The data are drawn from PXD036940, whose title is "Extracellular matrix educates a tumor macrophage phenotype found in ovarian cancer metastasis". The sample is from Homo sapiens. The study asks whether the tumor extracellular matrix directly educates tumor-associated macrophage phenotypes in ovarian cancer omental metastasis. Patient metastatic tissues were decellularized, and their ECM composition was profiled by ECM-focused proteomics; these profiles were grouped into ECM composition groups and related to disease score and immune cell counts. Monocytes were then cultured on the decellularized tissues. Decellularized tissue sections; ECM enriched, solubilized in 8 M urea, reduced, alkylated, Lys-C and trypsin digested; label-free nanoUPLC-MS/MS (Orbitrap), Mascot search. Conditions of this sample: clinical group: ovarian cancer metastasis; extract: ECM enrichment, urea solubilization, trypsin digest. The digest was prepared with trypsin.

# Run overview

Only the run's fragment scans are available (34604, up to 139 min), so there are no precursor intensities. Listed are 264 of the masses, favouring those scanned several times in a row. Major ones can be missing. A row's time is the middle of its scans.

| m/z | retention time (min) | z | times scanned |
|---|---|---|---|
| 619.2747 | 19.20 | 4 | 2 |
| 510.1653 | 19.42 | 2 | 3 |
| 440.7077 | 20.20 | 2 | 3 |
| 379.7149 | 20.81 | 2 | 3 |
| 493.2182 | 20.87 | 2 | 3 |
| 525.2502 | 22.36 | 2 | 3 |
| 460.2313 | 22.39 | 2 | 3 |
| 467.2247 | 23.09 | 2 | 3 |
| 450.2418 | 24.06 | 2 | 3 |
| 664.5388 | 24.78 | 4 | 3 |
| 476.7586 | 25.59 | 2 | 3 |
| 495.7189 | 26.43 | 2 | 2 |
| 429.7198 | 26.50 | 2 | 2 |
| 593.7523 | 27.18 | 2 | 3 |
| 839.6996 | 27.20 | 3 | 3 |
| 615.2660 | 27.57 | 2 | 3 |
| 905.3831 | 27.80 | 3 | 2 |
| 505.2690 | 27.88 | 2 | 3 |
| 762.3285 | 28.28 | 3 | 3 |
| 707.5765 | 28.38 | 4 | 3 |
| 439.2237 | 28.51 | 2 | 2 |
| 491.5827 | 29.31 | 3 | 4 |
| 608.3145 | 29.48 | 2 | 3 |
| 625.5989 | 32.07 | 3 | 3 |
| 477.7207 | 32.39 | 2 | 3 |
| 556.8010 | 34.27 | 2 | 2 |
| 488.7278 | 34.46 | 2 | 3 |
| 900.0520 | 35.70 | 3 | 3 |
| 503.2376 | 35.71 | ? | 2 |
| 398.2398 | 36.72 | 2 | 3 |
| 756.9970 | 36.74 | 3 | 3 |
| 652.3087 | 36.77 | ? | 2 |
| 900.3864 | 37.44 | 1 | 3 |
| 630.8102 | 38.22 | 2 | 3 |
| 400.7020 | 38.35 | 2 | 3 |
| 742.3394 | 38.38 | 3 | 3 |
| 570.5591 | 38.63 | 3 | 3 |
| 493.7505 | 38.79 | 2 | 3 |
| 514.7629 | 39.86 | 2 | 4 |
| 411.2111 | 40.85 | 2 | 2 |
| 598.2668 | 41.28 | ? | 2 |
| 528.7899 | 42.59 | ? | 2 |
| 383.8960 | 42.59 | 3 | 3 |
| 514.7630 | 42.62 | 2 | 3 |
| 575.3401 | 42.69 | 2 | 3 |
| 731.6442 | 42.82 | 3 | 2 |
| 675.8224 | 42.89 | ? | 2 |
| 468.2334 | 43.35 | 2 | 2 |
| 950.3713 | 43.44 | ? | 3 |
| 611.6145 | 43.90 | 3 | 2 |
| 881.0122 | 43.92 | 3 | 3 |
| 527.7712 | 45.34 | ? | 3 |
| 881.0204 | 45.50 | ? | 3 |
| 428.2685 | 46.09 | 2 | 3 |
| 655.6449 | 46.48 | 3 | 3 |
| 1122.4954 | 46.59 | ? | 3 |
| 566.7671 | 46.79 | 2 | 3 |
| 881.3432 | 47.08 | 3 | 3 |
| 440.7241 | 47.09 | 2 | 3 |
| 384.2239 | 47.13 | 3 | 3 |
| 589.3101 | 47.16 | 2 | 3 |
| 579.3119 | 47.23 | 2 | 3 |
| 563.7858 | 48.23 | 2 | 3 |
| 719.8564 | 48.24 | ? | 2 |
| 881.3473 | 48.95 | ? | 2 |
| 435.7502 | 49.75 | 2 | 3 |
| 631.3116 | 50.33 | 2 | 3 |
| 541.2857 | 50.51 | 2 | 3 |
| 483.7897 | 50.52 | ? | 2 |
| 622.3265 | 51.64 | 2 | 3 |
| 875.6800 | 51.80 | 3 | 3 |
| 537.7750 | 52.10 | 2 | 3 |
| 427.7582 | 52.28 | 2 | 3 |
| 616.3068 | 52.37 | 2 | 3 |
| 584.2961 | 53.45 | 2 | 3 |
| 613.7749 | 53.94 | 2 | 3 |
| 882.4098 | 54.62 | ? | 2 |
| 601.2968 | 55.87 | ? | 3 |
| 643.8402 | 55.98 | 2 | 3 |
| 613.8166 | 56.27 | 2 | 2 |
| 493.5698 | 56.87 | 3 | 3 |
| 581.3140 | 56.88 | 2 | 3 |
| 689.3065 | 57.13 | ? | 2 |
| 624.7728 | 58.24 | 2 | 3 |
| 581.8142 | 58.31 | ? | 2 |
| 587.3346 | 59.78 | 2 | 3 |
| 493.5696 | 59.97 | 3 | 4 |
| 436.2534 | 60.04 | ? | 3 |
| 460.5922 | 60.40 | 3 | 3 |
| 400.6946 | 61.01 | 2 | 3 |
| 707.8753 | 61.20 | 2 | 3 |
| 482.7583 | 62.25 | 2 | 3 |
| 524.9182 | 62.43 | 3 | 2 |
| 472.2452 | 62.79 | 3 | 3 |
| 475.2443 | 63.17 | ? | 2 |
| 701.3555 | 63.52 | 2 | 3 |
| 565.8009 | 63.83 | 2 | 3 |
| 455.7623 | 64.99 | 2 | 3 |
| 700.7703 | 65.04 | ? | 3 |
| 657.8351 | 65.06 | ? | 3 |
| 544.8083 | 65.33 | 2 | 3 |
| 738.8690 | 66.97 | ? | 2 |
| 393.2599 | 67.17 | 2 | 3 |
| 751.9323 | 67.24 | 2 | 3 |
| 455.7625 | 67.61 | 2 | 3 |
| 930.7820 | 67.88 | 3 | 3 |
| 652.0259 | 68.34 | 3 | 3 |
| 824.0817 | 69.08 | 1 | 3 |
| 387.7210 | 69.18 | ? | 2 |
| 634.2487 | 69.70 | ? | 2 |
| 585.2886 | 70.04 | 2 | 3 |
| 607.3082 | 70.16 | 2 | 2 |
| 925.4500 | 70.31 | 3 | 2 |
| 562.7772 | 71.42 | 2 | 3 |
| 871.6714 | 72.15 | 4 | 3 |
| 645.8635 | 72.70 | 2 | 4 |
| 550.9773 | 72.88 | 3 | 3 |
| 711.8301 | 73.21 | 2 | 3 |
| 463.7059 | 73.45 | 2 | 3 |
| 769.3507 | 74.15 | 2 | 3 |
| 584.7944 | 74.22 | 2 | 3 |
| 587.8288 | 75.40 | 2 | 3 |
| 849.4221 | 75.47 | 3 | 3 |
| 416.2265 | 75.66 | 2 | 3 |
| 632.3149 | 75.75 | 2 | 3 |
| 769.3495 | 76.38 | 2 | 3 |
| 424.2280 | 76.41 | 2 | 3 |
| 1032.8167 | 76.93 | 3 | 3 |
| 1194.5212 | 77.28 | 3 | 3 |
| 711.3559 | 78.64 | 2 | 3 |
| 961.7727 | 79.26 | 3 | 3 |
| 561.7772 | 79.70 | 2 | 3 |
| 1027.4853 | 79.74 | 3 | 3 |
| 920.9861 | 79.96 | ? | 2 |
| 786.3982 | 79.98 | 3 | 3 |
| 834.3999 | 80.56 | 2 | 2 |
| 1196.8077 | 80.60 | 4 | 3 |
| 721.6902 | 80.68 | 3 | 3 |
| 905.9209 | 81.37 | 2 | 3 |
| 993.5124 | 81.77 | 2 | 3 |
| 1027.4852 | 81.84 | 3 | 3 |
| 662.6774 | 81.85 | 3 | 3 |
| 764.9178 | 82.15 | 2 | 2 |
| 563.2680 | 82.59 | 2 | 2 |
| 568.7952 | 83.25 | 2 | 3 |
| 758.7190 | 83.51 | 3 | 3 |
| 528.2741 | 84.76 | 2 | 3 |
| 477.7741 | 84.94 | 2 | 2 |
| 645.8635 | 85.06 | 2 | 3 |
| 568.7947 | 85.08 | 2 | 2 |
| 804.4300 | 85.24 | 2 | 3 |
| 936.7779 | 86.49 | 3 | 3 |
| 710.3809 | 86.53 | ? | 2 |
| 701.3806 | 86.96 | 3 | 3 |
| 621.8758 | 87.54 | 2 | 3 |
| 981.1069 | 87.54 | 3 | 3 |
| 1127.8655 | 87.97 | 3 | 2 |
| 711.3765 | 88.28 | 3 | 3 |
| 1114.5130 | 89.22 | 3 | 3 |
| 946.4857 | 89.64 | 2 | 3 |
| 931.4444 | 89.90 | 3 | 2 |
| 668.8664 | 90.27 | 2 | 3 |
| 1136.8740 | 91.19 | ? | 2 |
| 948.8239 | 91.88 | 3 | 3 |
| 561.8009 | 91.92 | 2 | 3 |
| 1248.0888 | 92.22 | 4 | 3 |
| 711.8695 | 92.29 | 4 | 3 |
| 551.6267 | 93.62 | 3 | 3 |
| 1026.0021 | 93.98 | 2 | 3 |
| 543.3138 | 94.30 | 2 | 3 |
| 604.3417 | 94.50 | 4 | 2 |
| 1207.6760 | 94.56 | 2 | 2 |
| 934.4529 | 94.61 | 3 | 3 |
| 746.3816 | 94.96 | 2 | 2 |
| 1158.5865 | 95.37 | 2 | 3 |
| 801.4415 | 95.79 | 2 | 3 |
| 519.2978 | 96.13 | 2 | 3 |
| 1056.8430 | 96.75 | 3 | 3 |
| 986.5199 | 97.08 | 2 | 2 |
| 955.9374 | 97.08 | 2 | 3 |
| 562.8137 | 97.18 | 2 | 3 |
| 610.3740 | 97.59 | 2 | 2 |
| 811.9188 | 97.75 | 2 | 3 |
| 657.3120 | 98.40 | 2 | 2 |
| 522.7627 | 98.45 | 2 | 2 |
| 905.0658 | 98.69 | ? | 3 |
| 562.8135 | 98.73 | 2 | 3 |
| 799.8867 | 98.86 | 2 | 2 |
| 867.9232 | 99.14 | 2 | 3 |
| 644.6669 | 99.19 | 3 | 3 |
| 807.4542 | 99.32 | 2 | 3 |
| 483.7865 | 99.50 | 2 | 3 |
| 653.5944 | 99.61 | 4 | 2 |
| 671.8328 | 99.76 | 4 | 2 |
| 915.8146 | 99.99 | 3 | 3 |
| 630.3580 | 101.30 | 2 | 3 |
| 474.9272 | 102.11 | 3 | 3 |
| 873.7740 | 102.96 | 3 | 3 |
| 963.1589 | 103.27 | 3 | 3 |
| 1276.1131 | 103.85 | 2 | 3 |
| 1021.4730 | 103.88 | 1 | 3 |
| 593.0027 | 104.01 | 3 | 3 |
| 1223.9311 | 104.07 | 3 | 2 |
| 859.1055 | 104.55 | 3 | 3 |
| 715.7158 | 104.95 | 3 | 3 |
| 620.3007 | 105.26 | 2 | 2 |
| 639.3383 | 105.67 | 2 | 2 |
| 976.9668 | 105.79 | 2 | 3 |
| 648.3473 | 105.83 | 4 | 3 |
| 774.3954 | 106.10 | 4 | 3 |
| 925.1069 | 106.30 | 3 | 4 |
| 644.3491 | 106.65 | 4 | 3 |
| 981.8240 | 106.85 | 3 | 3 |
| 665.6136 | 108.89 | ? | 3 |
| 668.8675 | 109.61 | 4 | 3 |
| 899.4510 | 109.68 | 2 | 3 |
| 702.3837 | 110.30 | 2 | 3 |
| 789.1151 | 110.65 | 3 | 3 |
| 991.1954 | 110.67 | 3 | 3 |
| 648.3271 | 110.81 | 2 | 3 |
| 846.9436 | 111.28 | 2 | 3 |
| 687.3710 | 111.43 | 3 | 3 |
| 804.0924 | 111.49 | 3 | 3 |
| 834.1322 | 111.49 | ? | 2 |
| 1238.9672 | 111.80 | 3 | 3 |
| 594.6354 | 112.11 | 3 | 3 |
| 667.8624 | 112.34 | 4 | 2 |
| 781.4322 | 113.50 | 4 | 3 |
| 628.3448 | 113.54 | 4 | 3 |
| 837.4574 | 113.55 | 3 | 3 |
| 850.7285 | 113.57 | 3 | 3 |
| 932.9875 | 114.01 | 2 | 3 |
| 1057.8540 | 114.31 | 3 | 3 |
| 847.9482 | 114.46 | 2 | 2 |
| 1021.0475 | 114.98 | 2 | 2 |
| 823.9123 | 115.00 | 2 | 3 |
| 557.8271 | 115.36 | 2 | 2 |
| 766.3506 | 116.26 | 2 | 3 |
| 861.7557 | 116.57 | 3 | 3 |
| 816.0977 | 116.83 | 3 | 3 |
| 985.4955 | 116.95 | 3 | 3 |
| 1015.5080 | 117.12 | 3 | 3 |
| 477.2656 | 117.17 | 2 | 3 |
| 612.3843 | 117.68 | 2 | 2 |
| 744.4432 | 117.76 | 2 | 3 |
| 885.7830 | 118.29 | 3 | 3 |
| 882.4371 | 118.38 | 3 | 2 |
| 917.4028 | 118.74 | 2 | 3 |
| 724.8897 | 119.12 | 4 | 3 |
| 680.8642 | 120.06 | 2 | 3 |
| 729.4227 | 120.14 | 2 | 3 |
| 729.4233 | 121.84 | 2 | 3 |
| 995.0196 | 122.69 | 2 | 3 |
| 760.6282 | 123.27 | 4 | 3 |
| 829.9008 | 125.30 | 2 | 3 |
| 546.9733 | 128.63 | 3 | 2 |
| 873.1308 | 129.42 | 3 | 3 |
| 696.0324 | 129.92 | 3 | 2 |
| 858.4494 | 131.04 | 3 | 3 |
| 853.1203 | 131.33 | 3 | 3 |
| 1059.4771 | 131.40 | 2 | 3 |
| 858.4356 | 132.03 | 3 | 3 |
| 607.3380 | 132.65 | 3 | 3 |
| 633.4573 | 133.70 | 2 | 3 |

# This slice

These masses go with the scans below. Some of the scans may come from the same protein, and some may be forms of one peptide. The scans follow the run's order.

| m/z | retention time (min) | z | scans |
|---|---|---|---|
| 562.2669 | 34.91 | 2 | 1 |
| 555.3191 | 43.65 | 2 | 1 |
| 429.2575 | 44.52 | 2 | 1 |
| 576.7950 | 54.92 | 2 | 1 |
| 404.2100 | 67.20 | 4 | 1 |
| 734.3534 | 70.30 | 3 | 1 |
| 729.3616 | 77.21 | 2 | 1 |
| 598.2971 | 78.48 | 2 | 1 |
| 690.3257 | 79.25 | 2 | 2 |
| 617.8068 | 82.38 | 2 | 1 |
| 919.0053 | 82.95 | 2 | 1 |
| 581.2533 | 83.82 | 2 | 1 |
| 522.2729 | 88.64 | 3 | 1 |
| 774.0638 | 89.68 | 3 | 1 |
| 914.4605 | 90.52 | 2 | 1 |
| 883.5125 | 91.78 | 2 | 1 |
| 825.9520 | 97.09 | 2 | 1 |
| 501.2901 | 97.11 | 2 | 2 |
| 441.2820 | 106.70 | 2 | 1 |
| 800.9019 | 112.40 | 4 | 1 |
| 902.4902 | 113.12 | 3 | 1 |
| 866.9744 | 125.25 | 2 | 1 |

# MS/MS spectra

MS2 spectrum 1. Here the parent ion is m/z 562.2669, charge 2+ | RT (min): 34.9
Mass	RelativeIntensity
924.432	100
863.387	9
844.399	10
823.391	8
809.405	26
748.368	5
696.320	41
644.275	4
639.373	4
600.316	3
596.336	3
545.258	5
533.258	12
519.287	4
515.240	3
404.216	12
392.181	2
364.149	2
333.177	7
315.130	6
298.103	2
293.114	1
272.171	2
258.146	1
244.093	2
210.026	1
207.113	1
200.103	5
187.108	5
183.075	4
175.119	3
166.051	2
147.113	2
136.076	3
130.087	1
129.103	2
Likeliest peptide: AQDLYEAGEK
Conf.: confident, 99%
Lower-ranked matches: none found
Ion assignments:
129.103 y1-H2O
130.087 y1-NH3
136.076 Y immonium
147.113 y1
183.075 b2-NH3
200.103 b2
244.093 internal-QD
258.146 y2-H2O
293.114 internal-YE
298.103 b3-NH3
315.130 b3
333.177 y3
364.149 internal-YEA
392.181 internal-DLY
404.216 y4
533.258 y5
696.320 y6
809.405 y7
924.432 y8

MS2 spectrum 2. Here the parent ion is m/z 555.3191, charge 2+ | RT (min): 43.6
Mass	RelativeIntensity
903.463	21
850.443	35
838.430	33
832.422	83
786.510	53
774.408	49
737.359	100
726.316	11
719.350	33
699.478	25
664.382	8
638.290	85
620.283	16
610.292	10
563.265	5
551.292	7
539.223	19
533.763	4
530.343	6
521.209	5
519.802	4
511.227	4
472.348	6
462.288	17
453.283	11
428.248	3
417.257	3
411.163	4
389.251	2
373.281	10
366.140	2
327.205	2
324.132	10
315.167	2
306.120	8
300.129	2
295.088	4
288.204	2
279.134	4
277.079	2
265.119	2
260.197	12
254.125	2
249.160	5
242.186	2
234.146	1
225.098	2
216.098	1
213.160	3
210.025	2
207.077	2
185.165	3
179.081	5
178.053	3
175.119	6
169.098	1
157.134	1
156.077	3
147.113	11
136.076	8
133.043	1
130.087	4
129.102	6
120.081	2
Likeliest peptide: AN(+0.98)HSGAVVLLK
Conf.: confident, 99%
Lower-ranked matches: none found
Ion assignments:
129.102 y1-H2O
130.087 y1-NH3
147.113 y1
185.165 internal-VL-CO
213.160 internal-VL
216.098 internal-SGA
225.098 internal-HS
242.186 y2-H2O
260.197 y2
306.120 b3-H2O
315.167 internal-SGAV
324.132 b3
327.205 internal-GAVV
373.281 y3
411.163 b4
453.283 y9-H2O++
462.288 y9++
472.348 y4
511.227 a6
519.802 y10++
521.209 b6-H2O
539.223 b6
610.292 a7
620.283 b7-H2O
638.290 b7
699.478 y7
719.350 b8-H2O
737.359 b8
786.510 y8
850.443 b9

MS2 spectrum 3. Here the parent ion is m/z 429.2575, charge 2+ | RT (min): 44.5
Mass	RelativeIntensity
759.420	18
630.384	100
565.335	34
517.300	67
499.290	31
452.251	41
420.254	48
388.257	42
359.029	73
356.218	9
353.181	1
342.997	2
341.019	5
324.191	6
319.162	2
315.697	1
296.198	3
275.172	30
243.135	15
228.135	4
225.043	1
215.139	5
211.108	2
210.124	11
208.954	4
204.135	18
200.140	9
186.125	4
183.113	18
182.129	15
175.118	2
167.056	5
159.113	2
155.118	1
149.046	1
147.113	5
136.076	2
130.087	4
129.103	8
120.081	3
Likeliest peptide: QVIELAGK
Conf.: confident, 99%
Lower-ranked matches: none found
Ion assignments:
129.103 y1-H2O
130.087 y1-NH3
147.113 y1
186.125 y2-H2O
200.140 a2
204.135 y2
210.124 b2-H2O
211.108 b2-NH3
215.139 internal-IE-CO
228.135 b2
243.135 internal-IE
275.172 y3
315.697 y6++
324.191 b3-NH3
356.218 internal-IEL
388.257 y4
420.254 precursor-H2O++
452.251 b4-H2O
499.290 y5-H2O
517.300 y5
565.335 b5-H2O
630.384 y6

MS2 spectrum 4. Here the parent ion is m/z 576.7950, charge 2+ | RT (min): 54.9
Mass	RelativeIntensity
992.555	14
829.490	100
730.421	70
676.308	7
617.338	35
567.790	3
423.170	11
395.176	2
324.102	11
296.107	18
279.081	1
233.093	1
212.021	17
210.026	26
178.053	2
Likeliest peptide: C(+57.02)YVLSQNLR
Conf.: confident, 99%
Lower-ranked matches: none found
Ion assignments:
296.107 a2
324.102 b2
395.176 a3
423.170 b3
567.790 precursor-H2O++
617.338 y5
730.421 y6
829.490 y7
992.555 y8

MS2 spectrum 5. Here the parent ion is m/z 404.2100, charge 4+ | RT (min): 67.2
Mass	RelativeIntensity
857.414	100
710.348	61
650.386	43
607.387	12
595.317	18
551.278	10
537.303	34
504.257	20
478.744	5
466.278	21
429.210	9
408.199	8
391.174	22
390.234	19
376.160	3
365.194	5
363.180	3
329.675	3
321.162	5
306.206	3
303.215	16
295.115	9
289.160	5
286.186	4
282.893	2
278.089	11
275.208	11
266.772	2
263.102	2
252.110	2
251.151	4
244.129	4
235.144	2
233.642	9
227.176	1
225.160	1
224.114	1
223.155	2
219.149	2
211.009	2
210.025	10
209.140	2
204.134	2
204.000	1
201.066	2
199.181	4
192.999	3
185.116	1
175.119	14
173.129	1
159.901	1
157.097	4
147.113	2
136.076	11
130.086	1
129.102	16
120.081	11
Likeliest peptide: (+43.01)-NHLLHVFDEYKR
Conf.: probable, 85%
Lower-ranked matches: none found
Ion assignments:
120.081 F immonium
136.076 Y immonium
175.119 y1
199.181 internal-LL-CO
223.155 internal-HL-CO
227.176 internal-LL
233.642 y3++
251.151 internal-HL
263.102 internal-FD
278.089 b2-NH3
286.186 y2-NH3
289.160 y4-H2O++
295.115 b2
303.215 y2
321.162 b5-NH3++
329.675 b5++
391.174 b3-NH3
408.199 b3
429.210 y6++
466.278 y3
478.744 y7++
504.257 b4-NH3
595.317 y4
710.348 y5
857.414 y6

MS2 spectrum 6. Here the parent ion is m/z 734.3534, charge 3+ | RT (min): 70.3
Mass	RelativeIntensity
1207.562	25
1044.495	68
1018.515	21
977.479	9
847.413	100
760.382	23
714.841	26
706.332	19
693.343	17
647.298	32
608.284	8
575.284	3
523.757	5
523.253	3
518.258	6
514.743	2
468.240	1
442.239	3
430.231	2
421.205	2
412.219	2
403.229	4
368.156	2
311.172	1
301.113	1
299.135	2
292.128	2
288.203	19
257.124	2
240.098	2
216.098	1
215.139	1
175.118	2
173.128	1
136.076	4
Likeliest peptide: ISQTYQQ(+0.98)QYGRSLEDDIR
Conf.: unlikely, 30%
Lower-ranked matches: ISQTYQQQ(+0.98)YGRSLEDDIR (unlikely, 30%); ISQTYQ(+0.98)QQYGRSLEDDIR (unlikely, 25%)
Ion assignments, taking the likeliest candidate:
136.076 Y immonium
173.128 a2
175.118 y1
216.098 internal-SQ
288.203 y2
292.128 internal-YQ
311.172 b3-H2O
403.229 y3
412.219 b4-H2O
430.231 b4
518.258 y4
575.284 b5-H2O
647.298 y5
760.382 y6
847.413 y7

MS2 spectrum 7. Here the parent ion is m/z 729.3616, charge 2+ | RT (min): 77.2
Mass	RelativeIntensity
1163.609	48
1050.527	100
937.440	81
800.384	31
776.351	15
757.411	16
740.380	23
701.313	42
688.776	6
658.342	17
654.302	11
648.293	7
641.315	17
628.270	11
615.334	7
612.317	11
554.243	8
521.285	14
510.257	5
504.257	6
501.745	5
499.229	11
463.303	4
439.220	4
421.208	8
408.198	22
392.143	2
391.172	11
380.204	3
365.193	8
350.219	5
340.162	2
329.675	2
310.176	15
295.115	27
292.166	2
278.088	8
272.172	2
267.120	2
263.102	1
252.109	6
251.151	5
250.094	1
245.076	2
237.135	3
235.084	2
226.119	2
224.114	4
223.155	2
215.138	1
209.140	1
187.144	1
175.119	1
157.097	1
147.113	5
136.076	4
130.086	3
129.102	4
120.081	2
Compared with scan 5, this peptide measures about 156.10 Da lighter. The peaks in common include that scan's b2, b3 and b5++. Moved by the same mass: that scan's y2 to 147.113 (y1 here), y3 to 310.176 (y2 here), y4 to 439.220 (y3 here), y5 to 554.243 (y4 here), y6 to 701.313 (y5 here).
Likeliest peptide: (+43.01)-NHLLHVFDEYK
Conf.: probable, 85%
Lower-ranked matches: none found
Ion assignments:
120.081 F immonium
129.102 y1-H2O
130.086 y1-NH3
136.076 Y immonium
147.113 y1
209.140 internal-HV-CO
223.155 internal-HL-CO
237.135 internal-HV
245.076 internal-DE
251.151 internal-HL
263.102 internal-FD
267.120 a2
278.088 b2-NH3
292.166 y2-H2O
295.115 b2
310.176 y2
329.675 b5++
350.219 internal-LHV
380.204 a3
391.172 b3-NH3
392.143 internal-FDE
408.198 b3
421.208 y3-H2O
439.220 y3
463.303 internal-LLHV
499.229 internal-HVFD
501.745 b8-NH3++
504.257 b4-NH3
510.257 b8++
521.285 b4
554.243 y4
641.315 b5-NH3
658.342 b5
701.313 y5
740.380 b6-NH3
757.411 b6
800.384 y6
937.440 y7
1050.527 y8
1163.609 y9

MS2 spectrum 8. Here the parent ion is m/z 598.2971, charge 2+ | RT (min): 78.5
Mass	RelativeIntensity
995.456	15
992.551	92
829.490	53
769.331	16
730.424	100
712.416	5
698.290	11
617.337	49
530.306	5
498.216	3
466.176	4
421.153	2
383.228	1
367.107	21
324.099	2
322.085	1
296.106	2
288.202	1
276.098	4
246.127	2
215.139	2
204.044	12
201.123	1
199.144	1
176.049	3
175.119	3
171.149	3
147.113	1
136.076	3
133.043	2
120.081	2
Against scan 4, this peptide measures about 43.00 Da heavier. Shared peaks include that scan's y5, y6, y7 and y8. Shifted by that mass: that scan's b2 to 367.107, b3 to 466.176.
Likeliest peptide: (+43.01)-C(+57.02)YVLSQNLR
Conf.: probable, 90%
Lower-ranked matches: none found
Ion assignments:
133.043 C(cam) immonium
136.076 Y immonium
175.119 y1
176.049 a1
201.123 internal-LS
204.044 b1
288.202 y2
367.107 b2
466.176 b3
530.306 y4
617.337 y5
712.416 y6-H2O
730.424 y6
829.490 y7
992.551 y8

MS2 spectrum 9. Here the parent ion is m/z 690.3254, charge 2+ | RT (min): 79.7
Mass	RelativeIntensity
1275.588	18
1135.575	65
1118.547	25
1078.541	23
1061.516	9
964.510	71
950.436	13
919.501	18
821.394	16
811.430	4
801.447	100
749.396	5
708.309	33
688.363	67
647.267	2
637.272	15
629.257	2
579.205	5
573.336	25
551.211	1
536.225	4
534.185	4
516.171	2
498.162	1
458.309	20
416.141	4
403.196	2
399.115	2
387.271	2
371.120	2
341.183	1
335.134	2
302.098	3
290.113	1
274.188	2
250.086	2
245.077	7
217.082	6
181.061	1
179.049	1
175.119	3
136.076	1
Likeliest peptide: DEGNYLDDALVR
Conf.: confident, 99%
Lower-ranked matches: none found
Ion assignments:
136.076 Y immonium
175.119 y1
217.082 a2
245.077 b2
274.188 y2
302.098 b3
335.134 internal-GNY
387.271 y3
399.115 b4-NH3
416.141 b4
458.309 y4
551.211 a5
573.336 y5
579.205 b5
688.363 y6
801.447 y7
964.510 y8
1118.547 y10-NH3
1135.575 y10

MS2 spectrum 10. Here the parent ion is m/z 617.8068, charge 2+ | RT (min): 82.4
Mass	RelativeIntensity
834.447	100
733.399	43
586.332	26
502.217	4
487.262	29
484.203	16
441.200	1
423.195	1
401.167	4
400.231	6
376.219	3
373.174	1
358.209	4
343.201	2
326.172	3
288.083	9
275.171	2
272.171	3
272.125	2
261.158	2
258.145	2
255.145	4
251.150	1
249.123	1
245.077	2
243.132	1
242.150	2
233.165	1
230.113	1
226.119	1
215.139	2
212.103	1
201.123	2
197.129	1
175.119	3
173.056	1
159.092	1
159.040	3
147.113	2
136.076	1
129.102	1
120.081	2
Likeliest peptide: (+43.01)-DEITFVSGAPR
Conf.: probable, 90%
Lower-ranked matches: none found
Ion assignments:
120.081 F immonium
159.040 b1
175.119 y1
197.129 internal-IT-H2O
215.139 internal-IT
226.119 internal-GAP
243.132 internal-EI
249.123 internal-TF
255.145 y2-NH3
272.171 y2
288.083 b2
373.174 a3
400.231 y4
401.167 b3
484.203 b4-H2O
487.262 y5
502.217 b4
586.332 y6
733.399 y7
834.447 y8

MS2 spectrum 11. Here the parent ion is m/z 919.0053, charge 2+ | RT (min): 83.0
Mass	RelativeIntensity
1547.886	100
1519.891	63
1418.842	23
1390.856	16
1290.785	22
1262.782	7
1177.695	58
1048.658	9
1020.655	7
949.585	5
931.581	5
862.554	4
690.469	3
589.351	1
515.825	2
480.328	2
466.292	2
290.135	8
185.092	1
Likeliest peptide: LRPIPITASVEIQEPSS
Conf.: confident, 99%
Lower-ranked matches: none found
Ion assignments:
185.092 internal-PS
290.135 y3
466.292 b9-H2O++
480.328 b4
515.825 b10-H2O++
589.351 b11++
690.469 b6
862.554 b8
931.581 b9-H2O
949.585 b9
1020.655 a10
1048.658 b10
1177.695 b11
1262.782 a12
1290.785 b12
1390.856 a13
1418.842 b13
1519.891 a14
1547.886 b14

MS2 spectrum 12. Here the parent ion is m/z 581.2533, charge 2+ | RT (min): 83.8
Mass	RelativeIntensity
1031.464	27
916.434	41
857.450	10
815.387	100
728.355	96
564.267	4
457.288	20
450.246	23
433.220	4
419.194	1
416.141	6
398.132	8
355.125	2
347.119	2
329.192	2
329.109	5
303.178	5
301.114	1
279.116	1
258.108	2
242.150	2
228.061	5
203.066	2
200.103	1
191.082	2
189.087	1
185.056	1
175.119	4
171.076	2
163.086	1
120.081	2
Likeliest peptide: (+43.01)-SDTSFMFQR
Conf.: probable, 90%
Lower-ranked matches: none found
Ion assignments:
120.081 F immonium
171.076 internal-TS-H2O
175.119 y1
189.087 internal-TS
228.061 b2-H2O
279.116 internal-FM
303.178 y2
329.109 b3-H2O
347.119 b3
416.141 b4-H2O
433.220 y3-NH3
450.246 y3
728.355 y5
815.387 y6
916.434 y7
1031.464 y8

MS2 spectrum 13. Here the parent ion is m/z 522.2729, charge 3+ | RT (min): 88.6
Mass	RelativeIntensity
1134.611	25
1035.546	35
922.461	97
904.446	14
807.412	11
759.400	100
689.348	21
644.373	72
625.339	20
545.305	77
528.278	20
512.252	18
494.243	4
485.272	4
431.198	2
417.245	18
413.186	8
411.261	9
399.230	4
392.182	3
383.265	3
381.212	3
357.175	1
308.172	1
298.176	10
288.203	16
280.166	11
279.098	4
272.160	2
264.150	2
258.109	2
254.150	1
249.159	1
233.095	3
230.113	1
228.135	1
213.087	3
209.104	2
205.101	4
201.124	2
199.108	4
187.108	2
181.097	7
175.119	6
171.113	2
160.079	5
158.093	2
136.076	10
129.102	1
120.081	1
Likeliest peptide: MTPTVLYDVQELR
Conf.: confident, 99%
Lower-ranked matches: none found
Ion assignments:
136.076 Y immonium
158.093 y1-NH3
171.113 internal-TP-CO
175.119 y1
181.097 internal-TP-H2O
199.108 internal-TP
201.124 internal-TV
205.101 a2
228.135 internal-VQ
230.113 internal-QE-CO
233.095 b2
258.109 internal-QE
264.150 y4-H2O++
279.098 internal-YD
280.166 internal-PTV-H2O
288.203 y2
298.176 internal-PTV
357.175 internal-VQE
392.182 internal-LYD
411.261 internal-PTVL
413.186 b4-H2O
417.245 y3
431.198 b4
512.252 b5-H2O
528.278 y4-NH3
545.305 y4
625.339 b6-H2O
644.373 y5
689.348 internal-PTVLYD
759.400 y6
904.446 y7-H2O
922.461 y7
1035.546 y8
1134.611 y9

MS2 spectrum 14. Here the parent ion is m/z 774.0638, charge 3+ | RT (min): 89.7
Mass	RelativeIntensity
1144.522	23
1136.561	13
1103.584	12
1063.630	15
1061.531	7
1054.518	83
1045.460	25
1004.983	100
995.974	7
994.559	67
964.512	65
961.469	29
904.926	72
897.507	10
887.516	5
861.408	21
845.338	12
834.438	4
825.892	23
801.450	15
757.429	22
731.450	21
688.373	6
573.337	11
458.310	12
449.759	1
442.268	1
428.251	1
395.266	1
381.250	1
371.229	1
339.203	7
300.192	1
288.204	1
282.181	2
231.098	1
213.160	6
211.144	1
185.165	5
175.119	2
Relative to scan 9, the neutral mass is about 940.53 Da heavier. The peaks in common include that scan's y1, y4, y5, y7 and y8.
Likeliest peptide: VLVSLSAGGRDEGN(+0.98)YLDDALVR
Conf.: probable, 95%
Lower-ranked matches: none found
Ion assignments:
175.119 y1
185.165 a2
213.160 b2
282.181 internal-LVS-H2O
300.192 internal-LVS
381.250 b4-H2O
458.310 y4
573.337 y5
801.450 y7
825.892 y15++
861.408 y16++
904.926 y17++
961.469 y18++
964.512 y8
995.974 y19-H2O++
1004.983 y19++
1054.518 y20++
1061.531 y9-H2O
1136.561 y10

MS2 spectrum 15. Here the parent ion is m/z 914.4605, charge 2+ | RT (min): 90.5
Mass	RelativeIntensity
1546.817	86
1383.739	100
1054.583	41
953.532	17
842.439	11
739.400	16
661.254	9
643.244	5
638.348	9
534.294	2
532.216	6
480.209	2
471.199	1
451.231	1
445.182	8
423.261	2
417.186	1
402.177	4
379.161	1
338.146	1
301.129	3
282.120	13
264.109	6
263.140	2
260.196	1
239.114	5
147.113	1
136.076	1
Likeliest peptide: (+43.01)-THYSELTTLTSQYIK
Conf.: probable, 90%
Lower-ranked matches: none found
Ion assignments:
136.076 Y immonium
147.113 y1
260.196 y2
264.109 b2-H2O
282.120 b2
301.129 internal-HY
379.161 internal-SQY
417.186 a3
423.261 y3
445.182 b3
480.209 internal-TSQY
532.216 b4
534.294 y4-NH3
638.348 y5
643.244 b5-H2O
661.254 b5
739.400 y6
842.439 y14++
953.532 y8
1054.583 y9
1383.739 y12
1546.817 y13

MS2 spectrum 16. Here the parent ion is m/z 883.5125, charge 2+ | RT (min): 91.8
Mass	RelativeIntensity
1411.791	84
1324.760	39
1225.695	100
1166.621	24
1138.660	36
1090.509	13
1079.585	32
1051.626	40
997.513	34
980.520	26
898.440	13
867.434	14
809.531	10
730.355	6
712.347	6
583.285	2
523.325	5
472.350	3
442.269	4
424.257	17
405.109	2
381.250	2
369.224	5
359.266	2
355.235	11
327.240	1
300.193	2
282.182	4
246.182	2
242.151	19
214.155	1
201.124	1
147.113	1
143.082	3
Likeliest peptide: (+43.01)-VVLSVSSGGQHTVLLVK
Conf.: probable, 85%
Lower-ranked matches: none found
Ion assignments:
143.082 b1
147.113 y1
201.124 internal-LS
214.155 a2
242.151 b2
246.182 y2
282.182 internal-VLS-H2O
300.193 internal-VLS
327.240 a3
355.235 b3
359.266 y3
424.257 b4-H2O
442.269 b4
472.350 y4
523.325 b5-H2O
809.531 y7
1051.626 y10
1138.660 y11
1225.695 y12
1324.760 y13
1411.791 y14

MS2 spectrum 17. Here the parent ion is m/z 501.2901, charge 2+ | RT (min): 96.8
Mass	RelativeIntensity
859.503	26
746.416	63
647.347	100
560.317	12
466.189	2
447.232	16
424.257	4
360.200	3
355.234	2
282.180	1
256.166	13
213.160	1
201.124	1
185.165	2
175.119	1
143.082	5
Likeliest peptide: (+43.01)-VLVSLSAGGR
Conf.: probable, 85%
Lower-ranked matches: none found
Ion assignments:
143.082 b1
175.119 y1
185.165 internal-LV-CO
201.124 internal-SL
213.160 internal-LV
256.166 b2
355.234 b3
360.200 y4
424.257 b4-H2O
447.232 y5
560.317 y6
647.347 y7
746.416 y8
859.503 y9

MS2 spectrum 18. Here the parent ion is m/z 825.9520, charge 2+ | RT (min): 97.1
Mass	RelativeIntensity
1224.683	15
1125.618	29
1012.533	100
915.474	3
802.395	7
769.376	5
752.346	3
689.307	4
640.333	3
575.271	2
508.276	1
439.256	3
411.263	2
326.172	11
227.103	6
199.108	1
Likeliest peptide: SLPEVLPILNSDEPK
Conf.: confident, 99%
Lower-ranked matches: none found
Ion assignments:
199.108 internal-PE-CO
227.103 internal-PE
326.172 internal-PEV
439.256 internal-LPEV
508.276 b5-H2O
575.271 y5
640.333 internal-PILNSD
689.307 y6
802.395 y7
915.474 y8
1012.533 y9
1125.618 y10
1224.683 y11

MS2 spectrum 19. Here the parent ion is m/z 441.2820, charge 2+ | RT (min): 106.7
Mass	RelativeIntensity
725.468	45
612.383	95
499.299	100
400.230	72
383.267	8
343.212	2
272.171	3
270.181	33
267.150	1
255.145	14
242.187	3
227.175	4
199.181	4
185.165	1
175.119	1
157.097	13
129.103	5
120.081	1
Likeliest peptide: (+43.01)-LLLVGAPR
Conf.: probable, 90%
Lower-ranked matches: none found
Ion assignments:
129.103 a1
157.097 b1
175.119 y1
199.181 internal-LL-CO
227.175 internal-LL
242.187 a2
255.145 y2-NH3
270.181 b2
272.171 y2
343.212 y3
383.267 b3
400.230 y4
499.299 y5
612.383 y6
725.468 y7

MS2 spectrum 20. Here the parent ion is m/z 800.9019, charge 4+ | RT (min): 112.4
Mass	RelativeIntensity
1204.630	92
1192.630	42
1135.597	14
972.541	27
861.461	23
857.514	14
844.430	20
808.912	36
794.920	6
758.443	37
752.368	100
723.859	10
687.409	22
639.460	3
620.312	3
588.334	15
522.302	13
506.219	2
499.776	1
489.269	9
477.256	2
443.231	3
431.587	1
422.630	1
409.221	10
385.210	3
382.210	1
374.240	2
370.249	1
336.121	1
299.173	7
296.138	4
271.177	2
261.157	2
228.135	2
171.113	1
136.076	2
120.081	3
Likeliest peptide: SAHLLPEHIFDGEGLASSFGYDVAVVDLNK
Conf.: confident, 99%
Lower-ranked matches: none found
Ion assignments:
120.081 F immonium
136.076 Y immonium
261.157 y2
296.138 b3
336.121 internal-GYD
374.240 y3
385.210 internal-DVAV
409.221 b4
443.231 b8++
489.269 y4
499.776 b9++
522.302 b5
588.334 y5
687.409 y6
723.859 b13++
752.368 b14++
758.443 y7
808.912 b15++
844.430 b16++
857.514 y8
972.541 y9
1135.597 y10
1192.630 y11
Apparently also in the isolation window: VAGAVTELIQAAEAMK (2+, m/z 801.43): b2 171.113, b3 228.135, b4 299.173, y6 620.312, y11 1204.630

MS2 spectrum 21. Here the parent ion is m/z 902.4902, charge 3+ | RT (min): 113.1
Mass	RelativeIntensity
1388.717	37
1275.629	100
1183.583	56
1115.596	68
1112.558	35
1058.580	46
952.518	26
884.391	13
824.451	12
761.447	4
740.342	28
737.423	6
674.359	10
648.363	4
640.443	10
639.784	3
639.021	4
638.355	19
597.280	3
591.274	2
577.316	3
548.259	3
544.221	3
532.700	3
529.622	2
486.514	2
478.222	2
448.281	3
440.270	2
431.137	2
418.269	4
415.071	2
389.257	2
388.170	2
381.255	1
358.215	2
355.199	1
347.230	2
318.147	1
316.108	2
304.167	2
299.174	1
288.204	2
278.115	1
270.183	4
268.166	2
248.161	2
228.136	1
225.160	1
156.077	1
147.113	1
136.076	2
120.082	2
Likeliest peptide: SIPTLISRLPAVSSVAC(+57.02)GASVGYAVTK as its M+1 isotope
Conf.: probable, 90%
Lower-ranked matches: none found
Ion assignments:
136.076 Y immonium
147.113 y1
248.161 y2
268.166 internal-PAV
270.183 a3
347.230 y3
355.199 internal-PAVS
388.170 internal-VAC(+57.02)G
418.269 y4
548.259 y11-NH3++
638.355 y6
737.423 y7
761.447 b15++
824.451 y8
952.518 y10
1112.558 y11
1183.583 y12

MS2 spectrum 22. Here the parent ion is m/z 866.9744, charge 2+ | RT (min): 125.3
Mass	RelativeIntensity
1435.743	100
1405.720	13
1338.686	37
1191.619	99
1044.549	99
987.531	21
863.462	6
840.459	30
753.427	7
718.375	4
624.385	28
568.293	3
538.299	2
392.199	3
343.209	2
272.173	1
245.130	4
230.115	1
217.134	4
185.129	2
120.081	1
Likeliest peptide: LALPFFGFSEPLAAPR
Conf.: confident, 99%
Lower-ranked matches: none found
Ion assignments:
120.081 F immonium
185.129 b2
217.134 internal-PF-CO
245.130 internal-PF
272.173 y2
343.209 y3
392.199 internal-PFF
624.385 y6
718.375 y13++
753.427 y7
840.459 y8
987.531 y9
1044.549 y10
1191.619 y11
1338.686 y12
1435.743 y13

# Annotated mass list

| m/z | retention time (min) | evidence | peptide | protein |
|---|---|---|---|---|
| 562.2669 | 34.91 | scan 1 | AQDLYEAGEK | ANXA4 |
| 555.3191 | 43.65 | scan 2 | AN(+0.98)HSGAVVLLK | ITGA6 |
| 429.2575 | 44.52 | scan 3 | QVIELAGK | POSTN |
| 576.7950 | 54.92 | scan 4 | C(+57.02)YVLSQNLR | ITGA6 |
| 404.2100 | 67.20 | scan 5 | (+43.01)-NHLLHVFDEYKR | ANXA4 |
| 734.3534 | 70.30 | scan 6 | ISQTYQQ(+0.98)QYGRSLEDDIR (uncertain) | ANXA4 |
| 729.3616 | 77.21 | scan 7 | (+43.01)-NHLLHVFDEYK | ANXA4 |
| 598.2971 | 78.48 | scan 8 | (+43.01)-C(+57.02)YVLSQNLR | ITGA6 |
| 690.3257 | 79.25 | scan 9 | DEGNYLDDALVR | ANXA4 |
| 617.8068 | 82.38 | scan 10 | (+43.01)-DEITFVSGAPR | ITGA6 |
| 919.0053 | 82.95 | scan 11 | LRPIPITASVEIQEPSS | ITGA6 |
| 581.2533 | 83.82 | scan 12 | (+43.01)-SDTSFMFQR | ANXA4 |
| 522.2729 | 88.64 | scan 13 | MTPTVLYDVQELR | ANXA4 |
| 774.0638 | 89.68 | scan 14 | VLVSLSAGGRDEGN(+0.98)YLDDALVR | ANXA4 |
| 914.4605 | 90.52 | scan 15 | (+43.01)-THYSELTTLTSQYIK | PLEC |
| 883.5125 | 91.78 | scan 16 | (+43.01)-VVLSVSSGGQHTVLLVK | RCC1 |
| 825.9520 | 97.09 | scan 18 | SLPEVLPILNSDEPK | ITGA6 |
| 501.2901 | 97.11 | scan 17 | (+43.01)-VLVSLSAGGR | ANXA4 |
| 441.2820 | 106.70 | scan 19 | (+43.01)-LLLVGAPR | ITGA6 |
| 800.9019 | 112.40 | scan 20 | SAHLLPEHIFDGEGLASSFGYDVAVVDLNK | ITGA6 |
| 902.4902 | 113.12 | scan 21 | SIPTLISRLPAVSSVAC(+57.02)GASVGYAVTK as its M+1 isotope | RCC1 |
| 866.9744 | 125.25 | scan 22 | LALPFFGFSEPLAAPR | UBA1 |

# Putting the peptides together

- Scans 1, 5, 6, 7, 9, 12, 13, 14 and 17: 9 peptides of Annexin A4 (ANXA4, P09525). These scans cover residues 84-96, 124-172, 175-184 and 203-214 of its 319 residues.
- Scans 2, 4, 8, 10, 11, 18, 19 and 20: 7 peptides of Integrin alpha-6 (ITGA6, P23229). These scans cover residues 61-68, 154-162, 311-332, 337-366, 616-632 and 638-652 of its 1130 residues.
- Scans 16 and 21: 2 peptides of Regulator of chromosome condensation (RCC1, P18754). These scans cover residues 336-362 and 400-416 of its 421 residues.